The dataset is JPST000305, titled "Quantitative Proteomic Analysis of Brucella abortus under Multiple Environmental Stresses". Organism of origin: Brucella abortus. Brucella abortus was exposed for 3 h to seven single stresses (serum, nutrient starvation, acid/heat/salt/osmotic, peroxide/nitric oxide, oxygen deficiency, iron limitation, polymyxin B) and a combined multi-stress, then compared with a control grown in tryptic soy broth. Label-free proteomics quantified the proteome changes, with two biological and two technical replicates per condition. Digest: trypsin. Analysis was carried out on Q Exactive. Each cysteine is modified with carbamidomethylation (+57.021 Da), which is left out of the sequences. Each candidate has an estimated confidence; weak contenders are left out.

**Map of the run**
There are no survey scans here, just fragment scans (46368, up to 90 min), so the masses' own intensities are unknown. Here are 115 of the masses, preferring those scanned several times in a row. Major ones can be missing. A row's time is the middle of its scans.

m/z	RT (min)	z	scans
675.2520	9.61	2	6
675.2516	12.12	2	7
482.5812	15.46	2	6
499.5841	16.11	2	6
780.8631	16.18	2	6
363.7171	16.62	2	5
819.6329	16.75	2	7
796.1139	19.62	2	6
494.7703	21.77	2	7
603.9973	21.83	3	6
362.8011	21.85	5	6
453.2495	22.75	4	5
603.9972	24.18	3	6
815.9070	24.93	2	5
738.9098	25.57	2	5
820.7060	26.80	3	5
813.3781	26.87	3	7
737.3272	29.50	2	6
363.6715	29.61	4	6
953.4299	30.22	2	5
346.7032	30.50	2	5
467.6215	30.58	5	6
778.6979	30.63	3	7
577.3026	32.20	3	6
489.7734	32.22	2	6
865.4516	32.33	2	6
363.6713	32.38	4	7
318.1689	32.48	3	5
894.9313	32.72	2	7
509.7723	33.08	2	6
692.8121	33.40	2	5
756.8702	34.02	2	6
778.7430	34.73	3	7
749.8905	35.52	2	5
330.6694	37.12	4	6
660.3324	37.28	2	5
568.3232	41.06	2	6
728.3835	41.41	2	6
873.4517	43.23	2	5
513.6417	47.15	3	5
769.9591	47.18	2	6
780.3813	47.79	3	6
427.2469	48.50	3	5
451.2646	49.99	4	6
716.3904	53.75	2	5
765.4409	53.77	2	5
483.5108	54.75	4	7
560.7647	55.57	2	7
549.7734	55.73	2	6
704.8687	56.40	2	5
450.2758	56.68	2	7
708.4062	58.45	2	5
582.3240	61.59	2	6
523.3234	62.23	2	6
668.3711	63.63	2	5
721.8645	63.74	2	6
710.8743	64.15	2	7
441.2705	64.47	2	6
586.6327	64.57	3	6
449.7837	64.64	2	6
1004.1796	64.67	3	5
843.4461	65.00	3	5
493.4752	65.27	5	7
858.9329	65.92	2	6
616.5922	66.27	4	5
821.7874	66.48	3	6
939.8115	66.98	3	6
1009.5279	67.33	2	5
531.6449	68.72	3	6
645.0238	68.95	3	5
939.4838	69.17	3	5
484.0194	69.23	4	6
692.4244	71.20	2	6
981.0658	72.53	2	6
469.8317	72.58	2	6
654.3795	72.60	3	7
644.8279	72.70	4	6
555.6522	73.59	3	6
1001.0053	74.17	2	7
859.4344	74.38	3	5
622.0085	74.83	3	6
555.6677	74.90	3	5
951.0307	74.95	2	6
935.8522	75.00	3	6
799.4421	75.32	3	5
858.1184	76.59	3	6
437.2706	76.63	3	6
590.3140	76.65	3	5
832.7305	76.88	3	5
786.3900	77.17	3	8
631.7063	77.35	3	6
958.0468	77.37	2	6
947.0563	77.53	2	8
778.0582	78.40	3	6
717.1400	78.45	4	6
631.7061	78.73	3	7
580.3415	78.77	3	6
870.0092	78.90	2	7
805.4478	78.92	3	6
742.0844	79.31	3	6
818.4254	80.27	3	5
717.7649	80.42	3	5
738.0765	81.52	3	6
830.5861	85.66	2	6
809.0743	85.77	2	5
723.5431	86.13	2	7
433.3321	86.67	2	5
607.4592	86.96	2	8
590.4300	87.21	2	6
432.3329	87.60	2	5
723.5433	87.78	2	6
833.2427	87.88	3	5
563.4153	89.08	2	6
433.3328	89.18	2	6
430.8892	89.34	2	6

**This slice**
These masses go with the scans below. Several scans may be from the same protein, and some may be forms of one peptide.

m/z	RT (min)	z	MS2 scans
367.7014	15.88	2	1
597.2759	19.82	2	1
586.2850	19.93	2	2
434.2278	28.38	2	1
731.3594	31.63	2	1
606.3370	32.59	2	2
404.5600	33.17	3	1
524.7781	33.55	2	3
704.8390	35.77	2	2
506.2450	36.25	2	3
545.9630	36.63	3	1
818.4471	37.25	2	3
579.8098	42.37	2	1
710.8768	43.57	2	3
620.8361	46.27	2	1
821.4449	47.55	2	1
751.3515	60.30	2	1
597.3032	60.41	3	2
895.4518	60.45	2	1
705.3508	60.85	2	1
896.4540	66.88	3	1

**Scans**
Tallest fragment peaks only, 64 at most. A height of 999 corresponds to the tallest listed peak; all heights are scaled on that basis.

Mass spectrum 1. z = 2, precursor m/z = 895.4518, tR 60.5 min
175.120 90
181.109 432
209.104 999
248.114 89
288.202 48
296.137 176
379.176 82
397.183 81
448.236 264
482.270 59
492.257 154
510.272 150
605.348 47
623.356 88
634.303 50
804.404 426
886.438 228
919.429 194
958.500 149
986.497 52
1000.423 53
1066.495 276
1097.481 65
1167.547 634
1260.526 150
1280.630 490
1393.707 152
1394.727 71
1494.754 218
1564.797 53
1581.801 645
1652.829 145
Assignments: 175.120 (y1 +R); 288.202 (y2 +I); 448.236 (y3 +C); 634.303 (y5 +AD); 804.404 (y7 +AV); 919.429 (y8 +D); 1066.495 (y9 +F); 1167.547 (y10 +T); 1280.630 (y11 +L); 1393.707 (y12 +L); 1494.754 (y13 +T); 1581.801 (y14 +S); 1652.829 (y15 +A); 209.104 (b2 +HA); 296.137 (b3 +S); 397.183 (b4 +T); 510.272 (b5 +L); 623.356 (b6 +L); 986.497 (b9 +TFD); 1564.797 (y14-17); 379.176 (b4-18); 492.257 (b5-18); 605.348 (b6-18); 181.109 (a2); 482.270 (a5); 958.500 (a9); 886.438 (p-18^2)
What it could be:
- HASTLLTFDAVADCIR - firm, 99%
Source protein: NifU-related protein (BruAb1_1079, Q57D62)

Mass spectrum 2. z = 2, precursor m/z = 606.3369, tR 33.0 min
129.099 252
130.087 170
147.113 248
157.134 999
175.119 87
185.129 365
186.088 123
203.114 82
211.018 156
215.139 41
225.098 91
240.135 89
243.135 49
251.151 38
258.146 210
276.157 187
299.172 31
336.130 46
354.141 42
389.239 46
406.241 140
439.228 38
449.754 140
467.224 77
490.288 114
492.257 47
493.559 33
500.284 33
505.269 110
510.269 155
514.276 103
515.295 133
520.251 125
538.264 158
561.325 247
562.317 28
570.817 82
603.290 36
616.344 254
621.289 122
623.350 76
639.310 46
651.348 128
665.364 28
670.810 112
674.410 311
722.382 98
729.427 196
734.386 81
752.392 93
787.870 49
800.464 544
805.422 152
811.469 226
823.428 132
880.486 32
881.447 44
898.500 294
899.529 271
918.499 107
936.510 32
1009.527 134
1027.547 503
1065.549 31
Assignments: 147.113 (y1 +K); 276.157 (y2 +E); 389.239 (y3 +L); 490.288 (y4 +T); 561.325 (y5 +A); 674.410 (y6 +L); 811.469 (y7 +H); 406.241 (y7^2); 898.500 (y8 +S); 449.754 (y8^2); 1027.547 (y9 +E); 514.276 (y9^2); 570.817 (y10^2 +I); 185.129 (b2 +AI); 538.264 (b5 +ESH); 651.348 (b6 +L); 722.382 (b7 +A); 823.428 (b8 +T); 936.510 (b9 +L); 130.087 (y1-17); 258.146 (y2-18); 880.486 (y8-18); 1009.527 (y9-18); 505.269 (y9-18^2); 520.251 (b5-18); 805.422 (b8-18); 918.499 (b9-18); 157.134 (a2); 510.269 (a5); 623.350 (a6); 215.139 (internal TL); 225.098 (internal SH); 243.135 (internal IE); 251.151 (internal HL); 336.130 (internal ESH-18); 354.141 (internal ESH); 467.224 (internal IESH)
What it could be:
- AIESHLATLEK - firm, 99%
Source protein: DUF465 domain-containing protein (BruAb1_1726, Q57BE0)
Likely interfering peptide: GAGQVAITGPVSR, 2+, precursor 606.84. Ions: 175.119 (y1); 186.088 (b3); 515.295 (y5); 616.344 (y6); 729.427 (y7); 800.464 (y8); 899.529 (y9)

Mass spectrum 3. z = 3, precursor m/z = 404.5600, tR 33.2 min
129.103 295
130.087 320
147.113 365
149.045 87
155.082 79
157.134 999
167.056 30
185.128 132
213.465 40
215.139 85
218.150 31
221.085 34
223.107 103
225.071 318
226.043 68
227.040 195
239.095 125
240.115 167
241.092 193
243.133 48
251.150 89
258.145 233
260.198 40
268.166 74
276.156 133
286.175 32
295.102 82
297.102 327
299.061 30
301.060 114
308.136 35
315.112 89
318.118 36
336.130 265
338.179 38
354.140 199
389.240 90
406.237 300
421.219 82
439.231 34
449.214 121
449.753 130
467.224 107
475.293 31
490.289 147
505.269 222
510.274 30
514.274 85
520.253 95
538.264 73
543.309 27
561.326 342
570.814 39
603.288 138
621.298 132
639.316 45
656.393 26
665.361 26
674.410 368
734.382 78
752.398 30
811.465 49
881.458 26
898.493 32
The same neutral mass as scan 2, in a different charge state and at about the same time. Shared peaks include scan 2's y5, y6, y7, y7^2, y8, y8^2, y9^2 and y10^2.
Assignments: 147.113 (y1 +K); 276.156 (y2 +E); 389.240 (y3 +L); 490.289 (y4 +T); 561.326 (y5 +A); 674.410 (y6 +L); 811.465 (y7 +H); 406.237 (y7^2); 898.493 (y8 +S); 449.753 (y8^2); 514.274 (y9^2 +E); 570.814 (y10^2 +I); 185.128 (b2 +AI); 538.264 (b5 +ESH); 129.103 (y1-18); 130.087 (y1-17); 258.145 (y2-18); 543.309 (y5-18); 656.393 (y6-18); 505.269 (y9-18^2); 520.253 (b5-18); 157.134 (a2); 286.175 (a3); 215.139 (internal TL); 243.133 (internal IE); 251.150 (internal HL); 336.130 (internal ESH-18); 354.140 (internal ESH); 467.224 (internal IESH)
What it could be:
- AIESHLATLEK - firm, 99%
Source protein: DUF465 domain-containing protein (BruAb1_1726, Q57BE0)

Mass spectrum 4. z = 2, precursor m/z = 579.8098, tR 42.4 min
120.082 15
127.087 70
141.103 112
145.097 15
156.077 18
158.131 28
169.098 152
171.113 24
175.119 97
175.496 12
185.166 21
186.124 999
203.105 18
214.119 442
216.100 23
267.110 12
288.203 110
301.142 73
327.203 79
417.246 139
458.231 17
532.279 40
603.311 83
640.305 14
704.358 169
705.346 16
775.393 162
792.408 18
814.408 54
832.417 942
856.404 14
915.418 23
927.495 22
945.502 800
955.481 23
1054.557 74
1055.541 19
Assignments: 175.119 (y1 +R); 288.203 (y2 +L); 417.246 (y3 +E); 532.279 (y4 +D); 603.311 (y5 +A); 704.358 (y6 +T); 775.393 (y7 +A); 832.417 (y8 +G); 945.502 (y9 +I); 214.119 (b2 +NV); 327.203 (b3 +I); 814.408 (y8-18); 927.495 (y9-18); 186.124 (a2); 171.113 (internal IG)
What it could be:
- NVIGATADELR - firm, 99%
Source protein: NifU-related protein (BruAb1_1079, Q57D62)

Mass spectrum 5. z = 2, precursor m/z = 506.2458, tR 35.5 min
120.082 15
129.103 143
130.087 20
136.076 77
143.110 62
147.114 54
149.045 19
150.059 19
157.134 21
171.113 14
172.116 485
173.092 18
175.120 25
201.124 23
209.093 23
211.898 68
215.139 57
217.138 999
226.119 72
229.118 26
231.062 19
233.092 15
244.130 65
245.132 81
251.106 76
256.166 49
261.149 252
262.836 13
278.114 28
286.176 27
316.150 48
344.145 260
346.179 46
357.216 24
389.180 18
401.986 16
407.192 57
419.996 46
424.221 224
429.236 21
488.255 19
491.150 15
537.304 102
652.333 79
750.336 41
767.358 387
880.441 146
Assignments: 147.114 (y1 +K); 424.221 (y3 +YN); 537.304 (y4 +I); 652.333 (y5 +D); 767.358 (y6 +D); 880.441 (y7 +I); 245.132 (b2 +MI); 129.103 (y1-18); 130.087 (y1-17); 244.130 (y2-17); 407.192 (y3-17); 750.336 (y6-17); 217.138 (a2); 201.124 (internal ID-28); 229.118 (internal ID); 231.062 (internal DD); 278.114 (internal YN); 344.145 (internal IDD); 136.076 (imm Y)
What it could be:
- MIDDIYNK - firm, 99%
Source protein: NifU-related protein (BruAb1_1079, Q57D62)

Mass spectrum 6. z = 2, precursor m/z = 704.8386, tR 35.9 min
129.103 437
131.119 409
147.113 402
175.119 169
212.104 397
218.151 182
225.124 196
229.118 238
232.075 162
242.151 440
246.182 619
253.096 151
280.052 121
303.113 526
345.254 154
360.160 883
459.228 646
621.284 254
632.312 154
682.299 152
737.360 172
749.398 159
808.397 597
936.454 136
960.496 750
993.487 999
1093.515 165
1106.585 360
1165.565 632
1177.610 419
Assignments: 175.119 (y1 +R); 737.360 (y7); 808.397 (y8 +A); 936.454 (y9 +Q); 993.487 (y10 +G); 1177.610 (y12 +AL); 232.075 (b2 +AC); 303.113 (b3 +A); 632.312 (y6-18); 242.151 (internal ALG)
What it could be:
- ACALGQASSSVMAR - firm, 99%
Source protein: NifU-related protein (BruAb1_1079, Q57D62)

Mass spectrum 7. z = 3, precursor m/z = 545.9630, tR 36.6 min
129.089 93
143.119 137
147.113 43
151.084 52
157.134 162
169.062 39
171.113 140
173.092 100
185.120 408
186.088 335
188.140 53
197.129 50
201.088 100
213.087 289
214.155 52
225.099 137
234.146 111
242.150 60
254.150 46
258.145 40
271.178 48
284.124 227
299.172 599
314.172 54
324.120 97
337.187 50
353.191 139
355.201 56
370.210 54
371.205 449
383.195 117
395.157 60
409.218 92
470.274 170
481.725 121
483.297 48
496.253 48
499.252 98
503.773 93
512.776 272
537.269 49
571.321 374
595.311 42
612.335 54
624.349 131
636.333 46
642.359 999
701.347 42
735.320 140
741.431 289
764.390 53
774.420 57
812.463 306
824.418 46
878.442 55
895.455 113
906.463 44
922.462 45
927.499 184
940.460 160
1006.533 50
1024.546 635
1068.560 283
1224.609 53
Assignments: 147.113 (y1 +K); 234.146 (y2 +S); 371.205 (y3 +H); 470.274 (y4 +V); 571.321 (y5 +T); 642.359 (y6 +A); 741.431 (y7 +V); 812.463 (y8 +A); 927.499 (y9 +D); 1024.546 (y10 +P); 512.776 (y10^2); 171.113 (b2 +IG); 299.172 (b3 +Q); 483.297 (b5 +LA); 612.335 (b6 +E); 824.418 (b8 +PD); 895.455 (b9 +A); 353.191 (y3-18); 624.349 (y6-18); 1006.533 (y10-18); 503.773 (y10-18^2); 595.311 (b6-17); 143.119 (a2); 271.178 (a3); 173.092 (internal AT); 186.088 (internal GQ); 201.088 (internal AE); 213.087 (internal PD); 214.155 (internal QL-28); 225.099 (internal HS); 242.150 (internal QL); 284.124 (internal PDA); 314.172 (internal LAE); 370.210 (internal GQLA); 383.195 (internal PDAV); 409.218 (internal ATVH)
What it could be:
- IGQLAEPDAVATVHSK - firm, 99%
Source protein: NifU-related protein (BruAb1_1079, Q57D62)

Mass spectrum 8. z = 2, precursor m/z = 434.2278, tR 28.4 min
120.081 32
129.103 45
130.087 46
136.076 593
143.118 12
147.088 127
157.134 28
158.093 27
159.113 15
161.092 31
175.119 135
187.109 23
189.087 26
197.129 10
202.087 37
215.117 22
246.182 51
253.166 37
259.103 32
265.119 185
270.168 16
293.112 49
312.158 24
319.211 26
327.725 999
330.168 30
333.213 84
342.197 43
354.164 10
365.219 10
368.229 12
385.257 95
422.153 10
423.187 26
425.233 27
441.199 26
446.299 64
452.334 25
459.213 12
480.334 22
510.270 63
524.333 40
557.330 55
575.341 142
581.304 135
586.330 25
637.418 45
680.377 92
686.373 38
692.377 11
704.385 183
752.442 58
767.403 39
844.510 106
Assignments: 246.182 (y2 +VK); 333.213 (y3 +S); 446.299 (y4 +L); 575.341 (y5 +E); 704.385 (y6 +E); 293.112 (b2 +YE); 422.153 (b3 +E); 129.103 (y1-18); 130.087 (y1-17); 557.330 (y5-18); 686.373 (y6-18); 265.119 (a2); 312.158 (internal ELS-18); 330.168 (internal ELS); 459.213 (internal EELS); 136.076 (imm Y)
What it could be:
- YEELSVK - firm, 99%
Source protein: Phosphoglycolate phosphatase (cbbZ, Q57DC1)
Likely interfering peptide: TSVASFTR, 2+, precursor 434.73. Ions: 175.119 (y1); 189.087 (b2); 510.270 (y4); 581.304 (y5); 680.377 (y6); 767.403 (y7)

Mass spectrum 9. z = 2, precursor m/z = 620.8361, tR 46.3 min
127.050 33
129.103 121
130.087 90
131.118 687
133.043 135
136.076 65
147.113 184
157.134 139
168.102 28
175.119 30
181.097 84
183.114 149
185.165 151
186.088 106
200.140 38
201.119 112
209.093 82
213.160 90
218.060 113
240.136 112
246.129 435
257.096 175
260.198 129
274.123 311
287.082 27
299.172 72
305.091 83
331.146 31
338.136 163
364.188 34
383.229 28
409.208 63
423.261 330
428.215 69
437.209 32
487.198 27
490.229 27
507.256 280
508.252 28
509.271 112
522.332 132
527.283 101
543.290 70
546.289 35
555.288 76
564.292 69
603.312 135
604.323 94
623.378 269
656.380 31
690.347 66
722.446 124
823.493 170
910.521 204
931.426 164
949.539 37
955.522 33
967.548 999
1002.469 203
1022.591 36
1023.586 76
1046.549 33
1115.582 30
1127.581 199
Assignments: 147.113 (y1 +K); 260.198 (y2 +L); 423.261 (y3 +Y); 522.332 (y4 +V); 623.378 (y5 +T); 722.446 (y6 +V); 823.493 (y7 +T); 910.521 (y8 +S); 967.548 (y9 +G); 1127.581 (y10 +C); 564.292 (y10^2); 274.123 (b2 +LC); 331.146 (b3 +G); 129.103 (y1-18); 130.087 (y1-17); 949.539 (y9-18); 555.288 (y10-18^2); 246.129 (a2); 218.060 (internal CG); 287.082 (internal CGS-18); 305.091 (internal CGS); 364.188 (internal TVY); 133.043 (imm C(cam)); 136.076 (imm Y)
What it could be:
- LCGSTVTVYLK - firm, 99%
Source protein: NifU-related protein (BruAb1_1079, Q57D62)

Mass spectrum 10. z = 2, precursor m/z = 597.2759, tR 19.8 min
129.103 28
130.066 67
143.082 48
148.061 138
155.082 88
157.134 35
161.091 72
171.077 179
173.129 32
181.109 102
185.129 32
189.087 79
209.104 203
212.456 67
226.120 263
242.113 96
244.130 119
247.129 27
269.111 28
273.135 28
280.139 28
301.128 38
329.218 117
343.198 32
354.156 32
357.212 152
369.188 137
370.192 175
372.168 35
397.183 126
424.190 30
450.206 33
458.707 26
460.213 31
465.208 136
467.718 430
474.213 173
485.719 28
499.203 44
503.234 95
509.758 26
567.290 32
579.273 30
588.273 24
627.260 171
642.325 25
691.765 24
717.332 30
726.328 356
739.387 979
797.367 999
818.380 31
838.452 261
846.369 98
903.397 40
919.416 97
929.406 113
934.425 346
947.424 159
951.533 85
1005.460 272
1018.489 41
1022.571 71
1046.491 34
Assignments: 148.061 (y1 +E); 247.129 (y2 +V); 499.203 (y4 +E[Cation:Na]T); 627.260 (y5 +Q); 726.328 (y6 +V); 797.367 (y7 +A); 934.425 (y8 +H); 467.718 (y8^2); 1005.460 (y9 +A); 503.234 (y9^2); 189.087 (b2 +ST); 397.183 (b4 +AH); 567.290 (b6 +AV); 846.369 (b8 +QE[Cation:Na]); 947.424 (b9 +T); 474.213 (b9^2); 1046.491 (b10 +V); 458.707 (y8-18^2); 171.077 (b2-18); 242.113 (b3-18); 450.206 (b5-18); 929.406 (b9-18); 465.208 (b9-18^2); 161.091 (a2); 369.188 (a4); 818.380 (a8); 1018.489 (a10); 588.273 (p-18^2); 181.109 (internal AH-28); 209.104 (internal AH); 280.139 (internal AHA)
What it could be:
- STAHAVQETVE, carrying a sodium ion in place of a proton (+21.982 Da) at an undetermined site - good, 90%
Source protein: Entericidin EcnAB (BruAb1_1317, Q57CI2)

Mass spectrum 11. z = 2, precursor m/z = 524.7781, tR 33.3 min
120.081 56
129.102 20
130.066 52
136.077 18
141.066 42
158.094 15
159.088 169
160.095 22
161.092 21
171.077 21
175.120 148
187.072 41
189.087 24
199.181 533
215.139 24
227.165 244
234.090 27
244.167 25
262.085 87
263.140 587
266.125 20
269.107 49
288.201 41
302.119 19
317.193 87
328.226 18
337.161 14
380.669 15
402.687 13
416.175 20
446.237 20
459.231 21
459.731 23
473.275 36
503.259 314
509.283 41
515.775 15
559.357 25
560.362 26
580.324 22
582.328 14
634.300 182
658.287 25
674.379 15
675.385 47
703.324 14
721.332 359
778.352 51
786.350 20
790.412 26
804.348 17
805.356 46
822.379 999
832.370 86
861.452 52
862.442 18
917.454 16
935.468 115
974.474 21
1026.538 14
Assignments: 175.120 (y1 +R); 317.193 (y3 +AA); 446.237 (y4 +E); 503.259 (y5 +G); 634.300 (y6 +M); 721.332 (y7 +S); 822.379 (y8 +T); 935.468 (y9 +L); 328.226 (b3 +LLT); 158.094 (y1-17); 703.324 (y7-18); 805.356 (y8-17); 402.687 (y8-18^2); 917.454 (y9-18); 459.231 (y9-18^2); 199.181 (a2); 515.775 (p-18^2); 161.092 (internal TS-28); 171.077 (internal TS-18); 187.072 (internal GE); 189.087 (internal TS); 215.139 (internal LT); 459.731 (y9-18^2 iso1)
What it could be:
- LLTSMGEAAR - firm, 99%
Source protein: Phosphoglycolate phosphatase (cbbZ, Q57DC1)

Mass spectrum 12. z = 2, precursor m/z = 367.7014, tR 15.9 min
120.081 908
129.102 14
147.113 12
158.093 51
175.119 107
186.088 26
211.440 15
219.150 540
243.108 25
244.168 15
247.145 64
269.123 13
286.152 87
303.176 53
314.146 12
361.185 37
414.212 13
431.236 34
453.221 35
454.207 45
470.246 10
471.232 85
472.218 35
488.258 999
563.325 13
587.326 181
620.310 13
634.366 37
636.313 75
Assignments: 175.119 (y1 +R); 303.176 (y3 +GA); 431.236 (y4 +Q); 488.258 (y5 +G); 587.326 (y6 +V); 247.145 (b2 +FV); 158.093 (y1-17); 286.152 (b3-18); 414.212 (b4-18); 471.232 (b5-18); 472.218 (b5-17); 219.150 (a2); 186.088 (internal GQ); 243.108 (internal GQG); 314.146 (internal GQGA); 120.081 (imm F)
What it could be:
- FVGQGAR - firm, 99%
Source protein: Phosphoglycolate phosphatase (cbbZ, Q57DC1)

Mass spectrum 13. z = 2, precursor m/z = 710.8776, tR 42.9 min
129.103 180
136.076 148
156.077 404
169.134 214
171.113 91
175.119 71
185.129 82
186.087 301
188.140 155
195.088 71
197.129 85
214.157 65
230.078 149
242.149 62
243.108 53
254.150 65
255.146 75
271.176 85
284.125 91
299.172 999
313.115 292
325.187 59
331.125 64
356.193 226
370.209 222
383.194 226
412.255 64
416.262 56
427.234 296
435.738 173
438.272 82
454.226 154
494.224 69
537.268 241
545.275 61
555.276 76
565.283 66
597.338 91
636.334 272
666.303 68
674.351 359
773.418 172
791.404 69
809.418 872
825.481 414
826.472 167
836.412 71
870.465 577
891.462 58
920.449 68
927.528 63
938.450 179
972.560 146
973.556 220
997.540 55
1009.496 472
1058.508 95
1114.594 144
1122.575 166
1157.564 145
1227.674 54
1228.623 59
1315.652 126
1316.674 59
Compared with scan 7, the neutral mass is about 215.13 Da lighter. The peaks in common include that scan's b2 and b3. Moved by the same mass: that scan's y3 to 156.077 (y1 here), y4 to 255.146 (y2 here), y5 to 356.193 (y3 here), y6 to 427.234 (y4 here), y8 to 597.338 (y6 here).
Assignments: 156.077 (y1 +H); 255.146 (y2 +V); 356.193 (y3 +T); 427.234 (y4 +A); 597.338 (y6 +AV); 809.418 (y8 +PD); 1009.496 (y10 +AE); 1122.575 (y11 +L); 171.113 (b2 +IG); 299.172 (b3 +Q); 412.255 (b4 +L); 791.404 (y8-18); 920.449 (y9-18); 271.176 (a3); 242.149 (internal AVA); 284.125 (internal PDA); 370.209 (internal GQLA); 383.194 (internal PDAV); 555.276 (internal PDAVAT)
What it could be:
- IGQLAEPDAVATVH - firm, 99%
Source protein: NifU-related protein (BruAb1_1079, Q57D62)

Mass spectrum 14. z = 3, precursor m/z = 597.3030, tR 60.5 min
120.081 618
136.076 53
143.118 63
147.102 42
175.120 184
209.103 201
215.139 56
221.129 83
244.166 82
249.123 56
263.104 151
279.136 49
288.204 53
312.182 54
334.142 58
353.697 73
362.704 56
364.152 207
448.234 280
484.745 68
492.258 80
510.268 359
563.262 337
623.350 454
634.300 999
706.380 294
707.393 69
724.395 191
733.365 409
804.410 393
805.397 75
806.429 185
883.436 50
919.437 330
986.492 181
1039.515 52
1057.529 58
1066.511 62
Same neutral mass as scan 1, in a different charge state and at about the same time. Recurring here: scan 1's b9, y1, y2, y3, y5, y7, y8 and y9.
Assignments: 175.120 (y1 +R); 288.204 (y2 +I); 448.234 (y3 +C); 563.262 (y4 +D); 634.300 (y5 +A); 733.365 (y6 +V); 804.410 (y7 +A); 919.437 (y8 +D); 1066.511 (y9 +F); 209.103 (b2 +HA); 510.268 (b5 +STL); 623.350 (b6 +L); 312.182 (b6^2); 724.395 (b7 +T); 362.704 (b7^2); 986.492 (b9 +FD); 1057.529 (b10 +A); 492.258 (b5-18); 706.380 (b7-18); 353.697 (b7-18^2); 484.745 (b9-18^2); 1039.515 (b10-18); 215.139 (internal TL); 221.129 (internal TF-28); 249.123 (internal TF); 263.104 (internal FD); 334.142 (internal FDA); 364.152 (internal TFD); 120.081 (imm F)
What it could be:
- HASTLLTFDAVADCIR - firm, 99%
Source protein: NifU-related protein (BruAb1_1079, Q57D62)

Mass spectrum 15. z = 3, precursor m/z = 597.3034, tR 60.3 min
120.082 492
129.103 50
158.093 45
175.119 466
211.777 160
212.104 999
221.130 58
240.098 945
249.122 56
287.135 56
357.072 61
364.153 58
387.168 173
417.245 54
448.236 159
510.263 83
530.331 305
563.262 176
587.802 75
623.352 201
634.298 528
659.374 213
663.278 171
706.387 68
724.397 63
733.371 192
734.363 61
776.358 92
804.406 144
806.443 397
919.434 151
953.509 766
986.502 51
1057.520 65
The same neutral mass as scan 1, at another charge and at about the same time. The peaks in common include that scan's b5, b6, b9, y1, y3, y5, y7 and y8.
Assignments: 175.119 (y1 +R); 448.236 (y3 +CI); 563.262 (y4 +D); 634.298 (y5 +A); 733.371 (y6 +V); 804.406 (y7 +A); 919.434 (y8 +D); 510.263 (b5); 623.352 (b6 +L); 724.397 (b7 +T); 986.502 (b9 +FD); 1057.520 (b10 +A); 158.093 (y1-17); 706.387 (b7-18); 364.153 (internal TFD); 120.082 (imm F)
What it could be:
- HASTLLTFDAVADCIR - firm, 99%
Source protein: NifU-related protein (BruAb1_1079, Q57D62)

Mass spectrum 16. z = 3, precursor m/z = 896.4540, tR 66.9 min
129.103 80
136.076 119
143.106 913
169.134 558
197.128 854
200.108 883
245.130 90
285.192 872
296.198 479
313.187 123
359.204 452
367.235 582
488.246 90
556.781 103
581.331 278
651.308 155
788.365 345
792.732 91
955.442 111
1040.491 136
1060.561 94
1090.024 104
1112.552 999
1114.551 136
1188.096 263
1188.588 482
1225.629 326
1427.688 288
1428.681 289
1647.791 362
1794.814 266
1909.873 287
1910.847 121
Assignments: 359.204 (y3 +PSR); 488.246 (y4 +E); 651.308 (y5 +Y); 788.365 (y6 +H); 1112.552 (y9 +PVQ); 556.781 (y9^2); 1225.629 (y10 +L); 1427.688 (y12 +SD); 1647.791 (y14 +GY); 1909.873 (y16 +DF); 955.442 (y16^2); 1040.491 (y18^2 +AV); 1090.024 (y19^2 +V); 1188.096 (y21^2 +PV); 313.187 (b4); 285.192 (a4); 296.198 (internal PVV); 367.235 (internal GIPV); 581.331 (internal PVVAVD); 136.076 (imm Y); 1188.588 (y21^2 iso1); 1428.681 (y12 iso1)
What it could be:
- AAGIPVVAVDFGYSDLPVQHYEPSR - firm, 99%
Source protein: Phosphoglycolate phosphatase (cbbZ, Q57DC1)

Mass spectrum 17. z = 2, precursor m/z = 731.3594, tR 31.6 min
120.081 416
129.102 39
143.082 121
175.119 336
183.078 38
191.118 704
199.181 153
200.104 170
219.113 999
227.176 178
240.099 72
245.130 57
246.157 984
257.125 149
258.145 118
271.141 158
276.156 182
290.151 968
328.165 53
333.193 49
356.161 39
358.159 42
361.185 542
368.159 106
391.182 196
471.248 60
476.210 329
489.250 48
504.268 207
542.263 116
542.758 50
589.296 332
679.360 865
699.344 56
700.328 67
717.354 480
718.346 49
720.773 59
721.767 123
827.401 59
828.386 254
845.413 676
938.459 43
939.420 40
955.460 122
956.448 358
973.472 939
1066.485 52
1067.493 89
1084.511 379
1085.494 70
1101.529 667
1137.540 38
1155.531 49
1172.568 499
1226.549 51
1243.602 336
Assignments: 175.119 (y1 +R); 246.157 (y2 +A); 476.210 (y4 +DD); 589.296 (y5 +L); 717.354 (y6 +Q); 845.413 (y7 +Q); 973.472 (y8 +Q); 1172.568 (y10 +AQ); 1243.602 (y11 +A); 219.113 (b2 +AF); 290.151 (b3 +A); 361.185 (b4 +A); 489.250 (b5 +Q); 1101.529 (b10); 699.344 (y6-18); 700.328 (y6-17); 827.401 (y7-18); 828.386 (y7-17); 955.460 (y8-18); 956.448 (y8-17); 542.263 (y9-18^2); 542.758 (y9-17^2); 1155.531 (y10-17); 1084.511 (b10-17); 191.118 (a2); 333.193 (a4); 143.082 (internal AA); 200.104 (internal AQ); 257.125 (internal QQ); 271.141 (internal AAQ); 328.165 (internal AQQ); 120.081 (imm F)
What it could be:
- AFAAQQQQLDDAR - firm, 99%
Source protein: Phosphoglycolate phosphatase (cbbZ, Q57DC1)

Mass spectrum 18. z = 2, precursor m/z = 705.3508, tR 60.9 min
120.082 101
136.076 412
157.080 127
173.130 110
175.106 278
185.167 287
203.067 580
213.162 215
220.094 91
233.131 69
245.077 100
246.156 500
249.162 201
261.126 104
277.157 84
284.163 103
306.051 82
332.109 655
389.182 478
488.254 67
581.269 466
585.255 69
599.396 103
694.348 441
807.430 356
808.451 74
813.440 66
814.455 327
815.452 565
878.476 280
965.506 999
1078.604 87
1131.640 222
Assignments: 246.156 (y2 +AR); 581.269 (y5 +GYD); 694.348 (y6 +L); 807.430 (y7 +I); 878.476 (y8 +A); 965.506 (y9 +S); 1078.604 (y10 +I); 203.067 (b2 +SD); 332.109 (b3 +E); 585.255 (b6-18); 245.077 (internal DE); 136.076 (imm Y)
What it could be:
- SDEISAILGYDAR - firm, 99%
Source protein: Glutamate 5-kinase (proB, Q57B46)

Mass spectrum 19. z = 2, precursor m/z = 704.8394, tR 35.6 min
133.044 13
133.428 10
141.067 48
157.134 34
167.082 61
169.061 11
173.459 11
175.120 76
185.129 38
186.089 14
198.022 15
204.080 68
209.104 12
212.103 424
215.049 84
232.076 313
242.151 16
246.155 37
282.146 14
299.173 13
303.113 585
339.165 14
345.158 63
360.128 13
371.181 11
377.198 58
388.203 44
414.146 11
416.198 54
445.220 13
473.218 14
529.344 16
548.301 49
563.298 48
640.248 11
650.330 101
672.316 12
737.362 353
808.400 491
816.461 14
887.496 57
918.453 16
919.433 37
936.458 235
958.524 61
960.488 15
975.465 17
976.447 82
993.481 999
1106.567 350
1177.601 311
The same precursor as scan 6 and at about the same time. Shared peaks include that scan's b2, b3, y1, y7, y8, y9, y10 and y12.
Assignments: 175.120 (y1 +R); 246.155 (y2 +A); 377.198 (y3 +M); 563.298 (y5 +SV); 650.330 (y6 +S); 737.362 (y7 +S); 808.400 (y8 +A); 936.458 (y9 +Q); 993.481 (y10 +G); 1106.567 (y11 +L); 1177.601 (y12 +A); 232.076 (b2 +AC); 303.113 (b3 +A); 416.198 (b4 +L); 473.218 (b5 +G); 672.316 (b7 +QA); 918.453 (y9-18); 919.433 (y9-17); 975.465 (y10-18); 976.447 (y10-17); 204.080 (a2); 388.203 (a4); 157.134 (internal AL-28); 185.129 (internal AL); 186.089 (internal GQ); 242.151 (internal ALG); 299.173 (internal LGQ); 345.158 (internal CAL); 133.044 (imm C(cam))
What it could be:
- ACALGQASSSVMAR - firm, 99%
Source protein: NifU-related protein (BruAb1_1079, Q57D62)

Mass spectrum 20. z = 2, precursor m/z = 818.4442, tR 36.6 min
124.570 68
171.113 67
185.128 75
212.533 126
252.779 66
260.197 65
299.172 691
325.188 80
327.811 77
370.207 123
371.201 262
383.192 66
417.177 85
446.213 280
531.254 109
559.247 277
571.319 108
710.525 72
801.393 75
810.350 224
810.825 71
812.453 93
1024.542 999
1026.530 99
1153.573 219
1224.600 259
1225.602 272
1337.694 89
The same neutral mass as scan 7, at another charge and at about the same time. The peaks in common include scan 7's b2, b3, y3, y5, y8 and y10.
Assignments: 371.201 (y3 +HSK); 571.319 (y5 +TV); 812.453 (y8 +AVA); 1024.542 (y10 +PD); 1153.573 (y11 +E); 1224.600 (y12 +A); 1337.694 (y13 +L); 171.113 (b2 +IG); 299.172 (b3 +Q); 185.128 (internal LA); 370.207 (internal GQLA); 383.192 (internal PDAV); 1225.602 (y12 iso1)
What it could be:
- IGQLAEPDAVATVHSK - firm, 99%
Source protein: NifU-related protein (BruAb1_1079, Q57D62)

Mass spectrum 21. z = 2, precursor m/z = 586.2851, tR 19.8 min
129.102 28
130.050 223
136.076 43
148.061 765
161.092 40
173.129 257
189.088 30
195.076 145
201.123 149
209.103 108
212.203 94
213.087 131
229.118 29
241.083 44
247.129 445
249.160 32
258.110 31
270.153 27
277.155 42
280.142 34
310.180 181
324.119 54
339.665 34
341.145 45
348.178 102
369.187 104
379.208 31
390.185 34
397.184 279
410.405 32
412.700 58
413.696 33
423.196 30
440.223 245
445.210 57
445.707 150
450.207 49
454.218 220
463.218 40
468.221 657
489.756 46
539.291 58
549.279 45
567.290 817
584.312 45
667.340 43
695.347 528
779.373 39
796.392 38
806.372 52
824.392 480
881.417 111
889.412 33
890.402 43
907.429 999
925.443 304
Against scan 10, the neutral mass is about 21.98 Da lighter. Recurring here: that scan's b2, b4, b6, y1 and y2. Shifted by that mass: scan 10's b8 to 824.392, b9 to 925.443.
Assignments: 148.061 (y1 +E); 247.129 (y2 +V); 348.178 (y3 +T); 189.088 (b2 +ST); 397.184 (b4 +AH); 468.221 (b5 +A); 567.290 (b6 +V); 695.347 (b7 +Q); 824.392 (b8 +E); 412.700 (b8^2); 925.443 (b9 +T); 130.050 (y1-18); 229.118 (y2-18); 450.207 (b5-18); 549.279 (b6-18); 339.665 (b7-17^2); 907.429 (b9-18); 454.218 (b9-18^2); 161.092 (a2); 369.187 (a4); 440.223 (a5); 796.392 (a8); 173.129 (internal TV-28); 201.123 (internal TV); 209.103 (internal AH); 258.110 (internal QE); 280.142 (internal AHA); 379.208 (internal AHAV)
What it could be:
- STAHAVQETVE - firm, 99%
Source protein: Entericidin EcnAB (BruAb1_1317, Q57CI2)

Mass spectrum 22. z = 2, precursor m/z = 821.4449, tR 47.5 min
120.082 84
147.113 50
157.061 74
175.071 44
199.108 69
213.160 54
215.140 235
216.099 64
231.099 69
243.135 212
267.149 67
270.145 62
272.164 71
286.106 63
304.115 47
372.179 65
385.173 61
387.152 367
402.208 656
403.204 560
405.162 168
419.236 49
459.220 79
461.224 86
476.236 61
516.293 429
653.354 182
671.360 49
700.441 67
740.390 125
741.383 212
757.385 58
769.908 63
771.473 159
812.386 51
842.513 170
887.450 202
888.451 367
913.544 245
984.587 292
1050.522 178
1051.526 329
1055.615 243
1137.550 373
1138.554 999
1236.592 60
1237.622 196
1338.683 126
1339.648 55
Assignments: 147.113 (y1 +K); 700.441 (y7); 771.473 (y8 +A); 842.513 (y9 +A); 913.544 (y10 +A); 984.587 (y11 +A); 1055.615 (y12 +A); 243.135 (b2 +LE); 372.179 (b3 +E); 215.140 (a2)
What it could be:
- LEESQAAAAAGQIALAK - firm, 99%
Source protein: Glutamate 5-kinase (proB, Q57B46)
Likely interfering peptide: SSETVSYFSHPFPR, 2+, precursor 820.89. Ions: 175.071 (b2); 304.115 (b3); 405.162 (b4); 516.293 (y4); 653.354 (y5); 740.390 (y6); 887.450 (y7); 1050.522 (y8); 1137.550 (y9)

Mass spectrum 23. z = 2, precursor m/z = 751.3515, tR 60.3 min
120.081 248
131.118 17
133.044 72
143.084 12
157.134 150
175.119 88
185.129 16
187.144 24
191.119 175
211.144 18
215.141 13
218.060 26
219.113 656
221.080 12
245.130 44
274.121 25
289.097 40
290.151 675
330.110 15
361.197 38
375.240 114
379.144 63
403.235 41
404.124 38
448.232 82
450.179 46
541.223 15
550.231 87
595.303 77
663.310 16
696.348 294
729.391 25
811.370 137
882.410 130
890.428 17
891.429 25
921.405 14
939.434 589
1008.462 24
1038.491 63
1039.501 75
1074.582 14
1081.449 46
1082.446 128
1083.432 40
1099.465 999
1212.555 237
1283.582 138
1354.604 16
Assignments: 175.119 (y1 +R); 361.197 (y2 +W); 448.232 (y3 +S); 595.303 (y4 +F); 696.348 (y5 +T); 811.370 (y6 +D); 882.410 (y7 +A); 939.434 (y8 +G); 1099.465 (y9 +C); 550.231 (y9^2); 1212.555 (y10 +I); 1283.582 (y11 +A); 219.113 (b2 +FA); 290.151 (b3 +A); 403.235 (b4 +I); 1081.449 (y9-18); 1082.446 (y9-17); 191.119 (a2); 375.240 (a4); 157.134 (internal AI-28); 185.129 (internal AI); 218.060 (internal CG); 274.121 (internal IC); 289.097 (internal CGA); 404.124 (internal CGAD); 120.081 (imm F); 133.044 (imm C(cam))
What it could be:
- FAAICGADTFSWR - firm, 99%
Source protein: Phosphoglycolate phosphatase (cbbZ, Q57DC1)

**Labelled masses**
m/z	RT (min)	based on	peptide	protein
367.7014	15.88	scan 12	FVGQGAR	cbbZ
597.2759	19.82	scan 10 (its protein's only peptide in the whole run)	STAHAVQETVE and a sodium ion in place of a proton (+21.982 Da), position not fixed by the fragments	Entericidin EcnAB (Q57CI2) (rests on one peptide)
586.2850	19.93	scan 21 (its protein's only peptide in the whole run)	STAHAVQETVE	Entericidin EcnAB (Q57CI2) (rests on one peptide)
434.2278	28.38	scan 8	YEELSVK	cbbZ
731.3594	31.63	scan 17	AFAAQQQQLDDAR	cbbZ
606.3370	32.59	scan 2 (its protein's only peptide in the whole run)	AIESHLATLEK	DUF465 domain-containing protein (Q57BE0) (rests on one peptide)
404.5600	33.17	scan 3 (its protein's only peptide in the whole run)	AIESHLATLEK	DUF465 domain-containing protein (Q57BE0) (rests on one peptide)
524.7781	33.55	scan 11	LLTSMGEAAR	cbbZ
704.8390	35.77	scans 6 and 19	ACALGQASSSVMAR	NifU-related protein (Q57D62)
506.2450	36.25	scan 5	MIDDIYNK	NifU-related protein (Q57D62)
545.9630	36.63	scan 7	IGQLAEPDAVATVHSK	NifU-related protein (Q57D62)
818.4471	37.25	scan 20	IGQLAEPDAVATVHSK	NifU-related protein (Q57D62)
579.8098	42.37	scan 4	NVIGATADELR	NifU-related protein (Q57D62)
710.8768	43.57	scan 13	IGQLAEPDAVATVH	NifU-related protein (Q57D62)
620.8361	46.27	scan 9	LCGSTVTVYLK	NifU-related protein (Q57D62)
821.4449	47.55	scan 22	LEESQAAAAAGQIALAK	proB
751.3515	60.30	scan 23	FAAICGADTFSWR	cbbZ
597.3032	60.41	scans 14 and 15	HASTLLTFDAVADCIR	NifU-related protein (Q57D62)
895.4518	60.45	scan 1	HASTLLTFDAVADCIR	NifU-related protein (Q57D62)
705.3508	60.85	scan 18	SDEISAILGYDAR	proB
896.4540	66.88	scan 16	AAGIPVVAVDFGYSDLPVQHYEPSR	cbbZ

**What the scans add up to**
- Scans 1, 4, 5, 6, 7, 9, 13, 14, 15, 19 and 20: 7 peptides of NifU-related protein (BruAb1_1079, Q57D62). These scans cover residues 1-8, 20-46, 61-85 and 122-137 of its 146 residues.
- Scans 8, 11, 12, 16, 17 and 23: 6 peptides of Phosphoglycolate phosphatase (cbbZ, Q57DC1). These scans cover residues 49-55, 61-73, 120-149 and 185-209 of its 234 residues.
- Scans 18 and 22: 2 peptides of Glutamate 5-kinase (proB, Q57B46). These scans cover residues 73-89 and 346-358 of its 378 residues.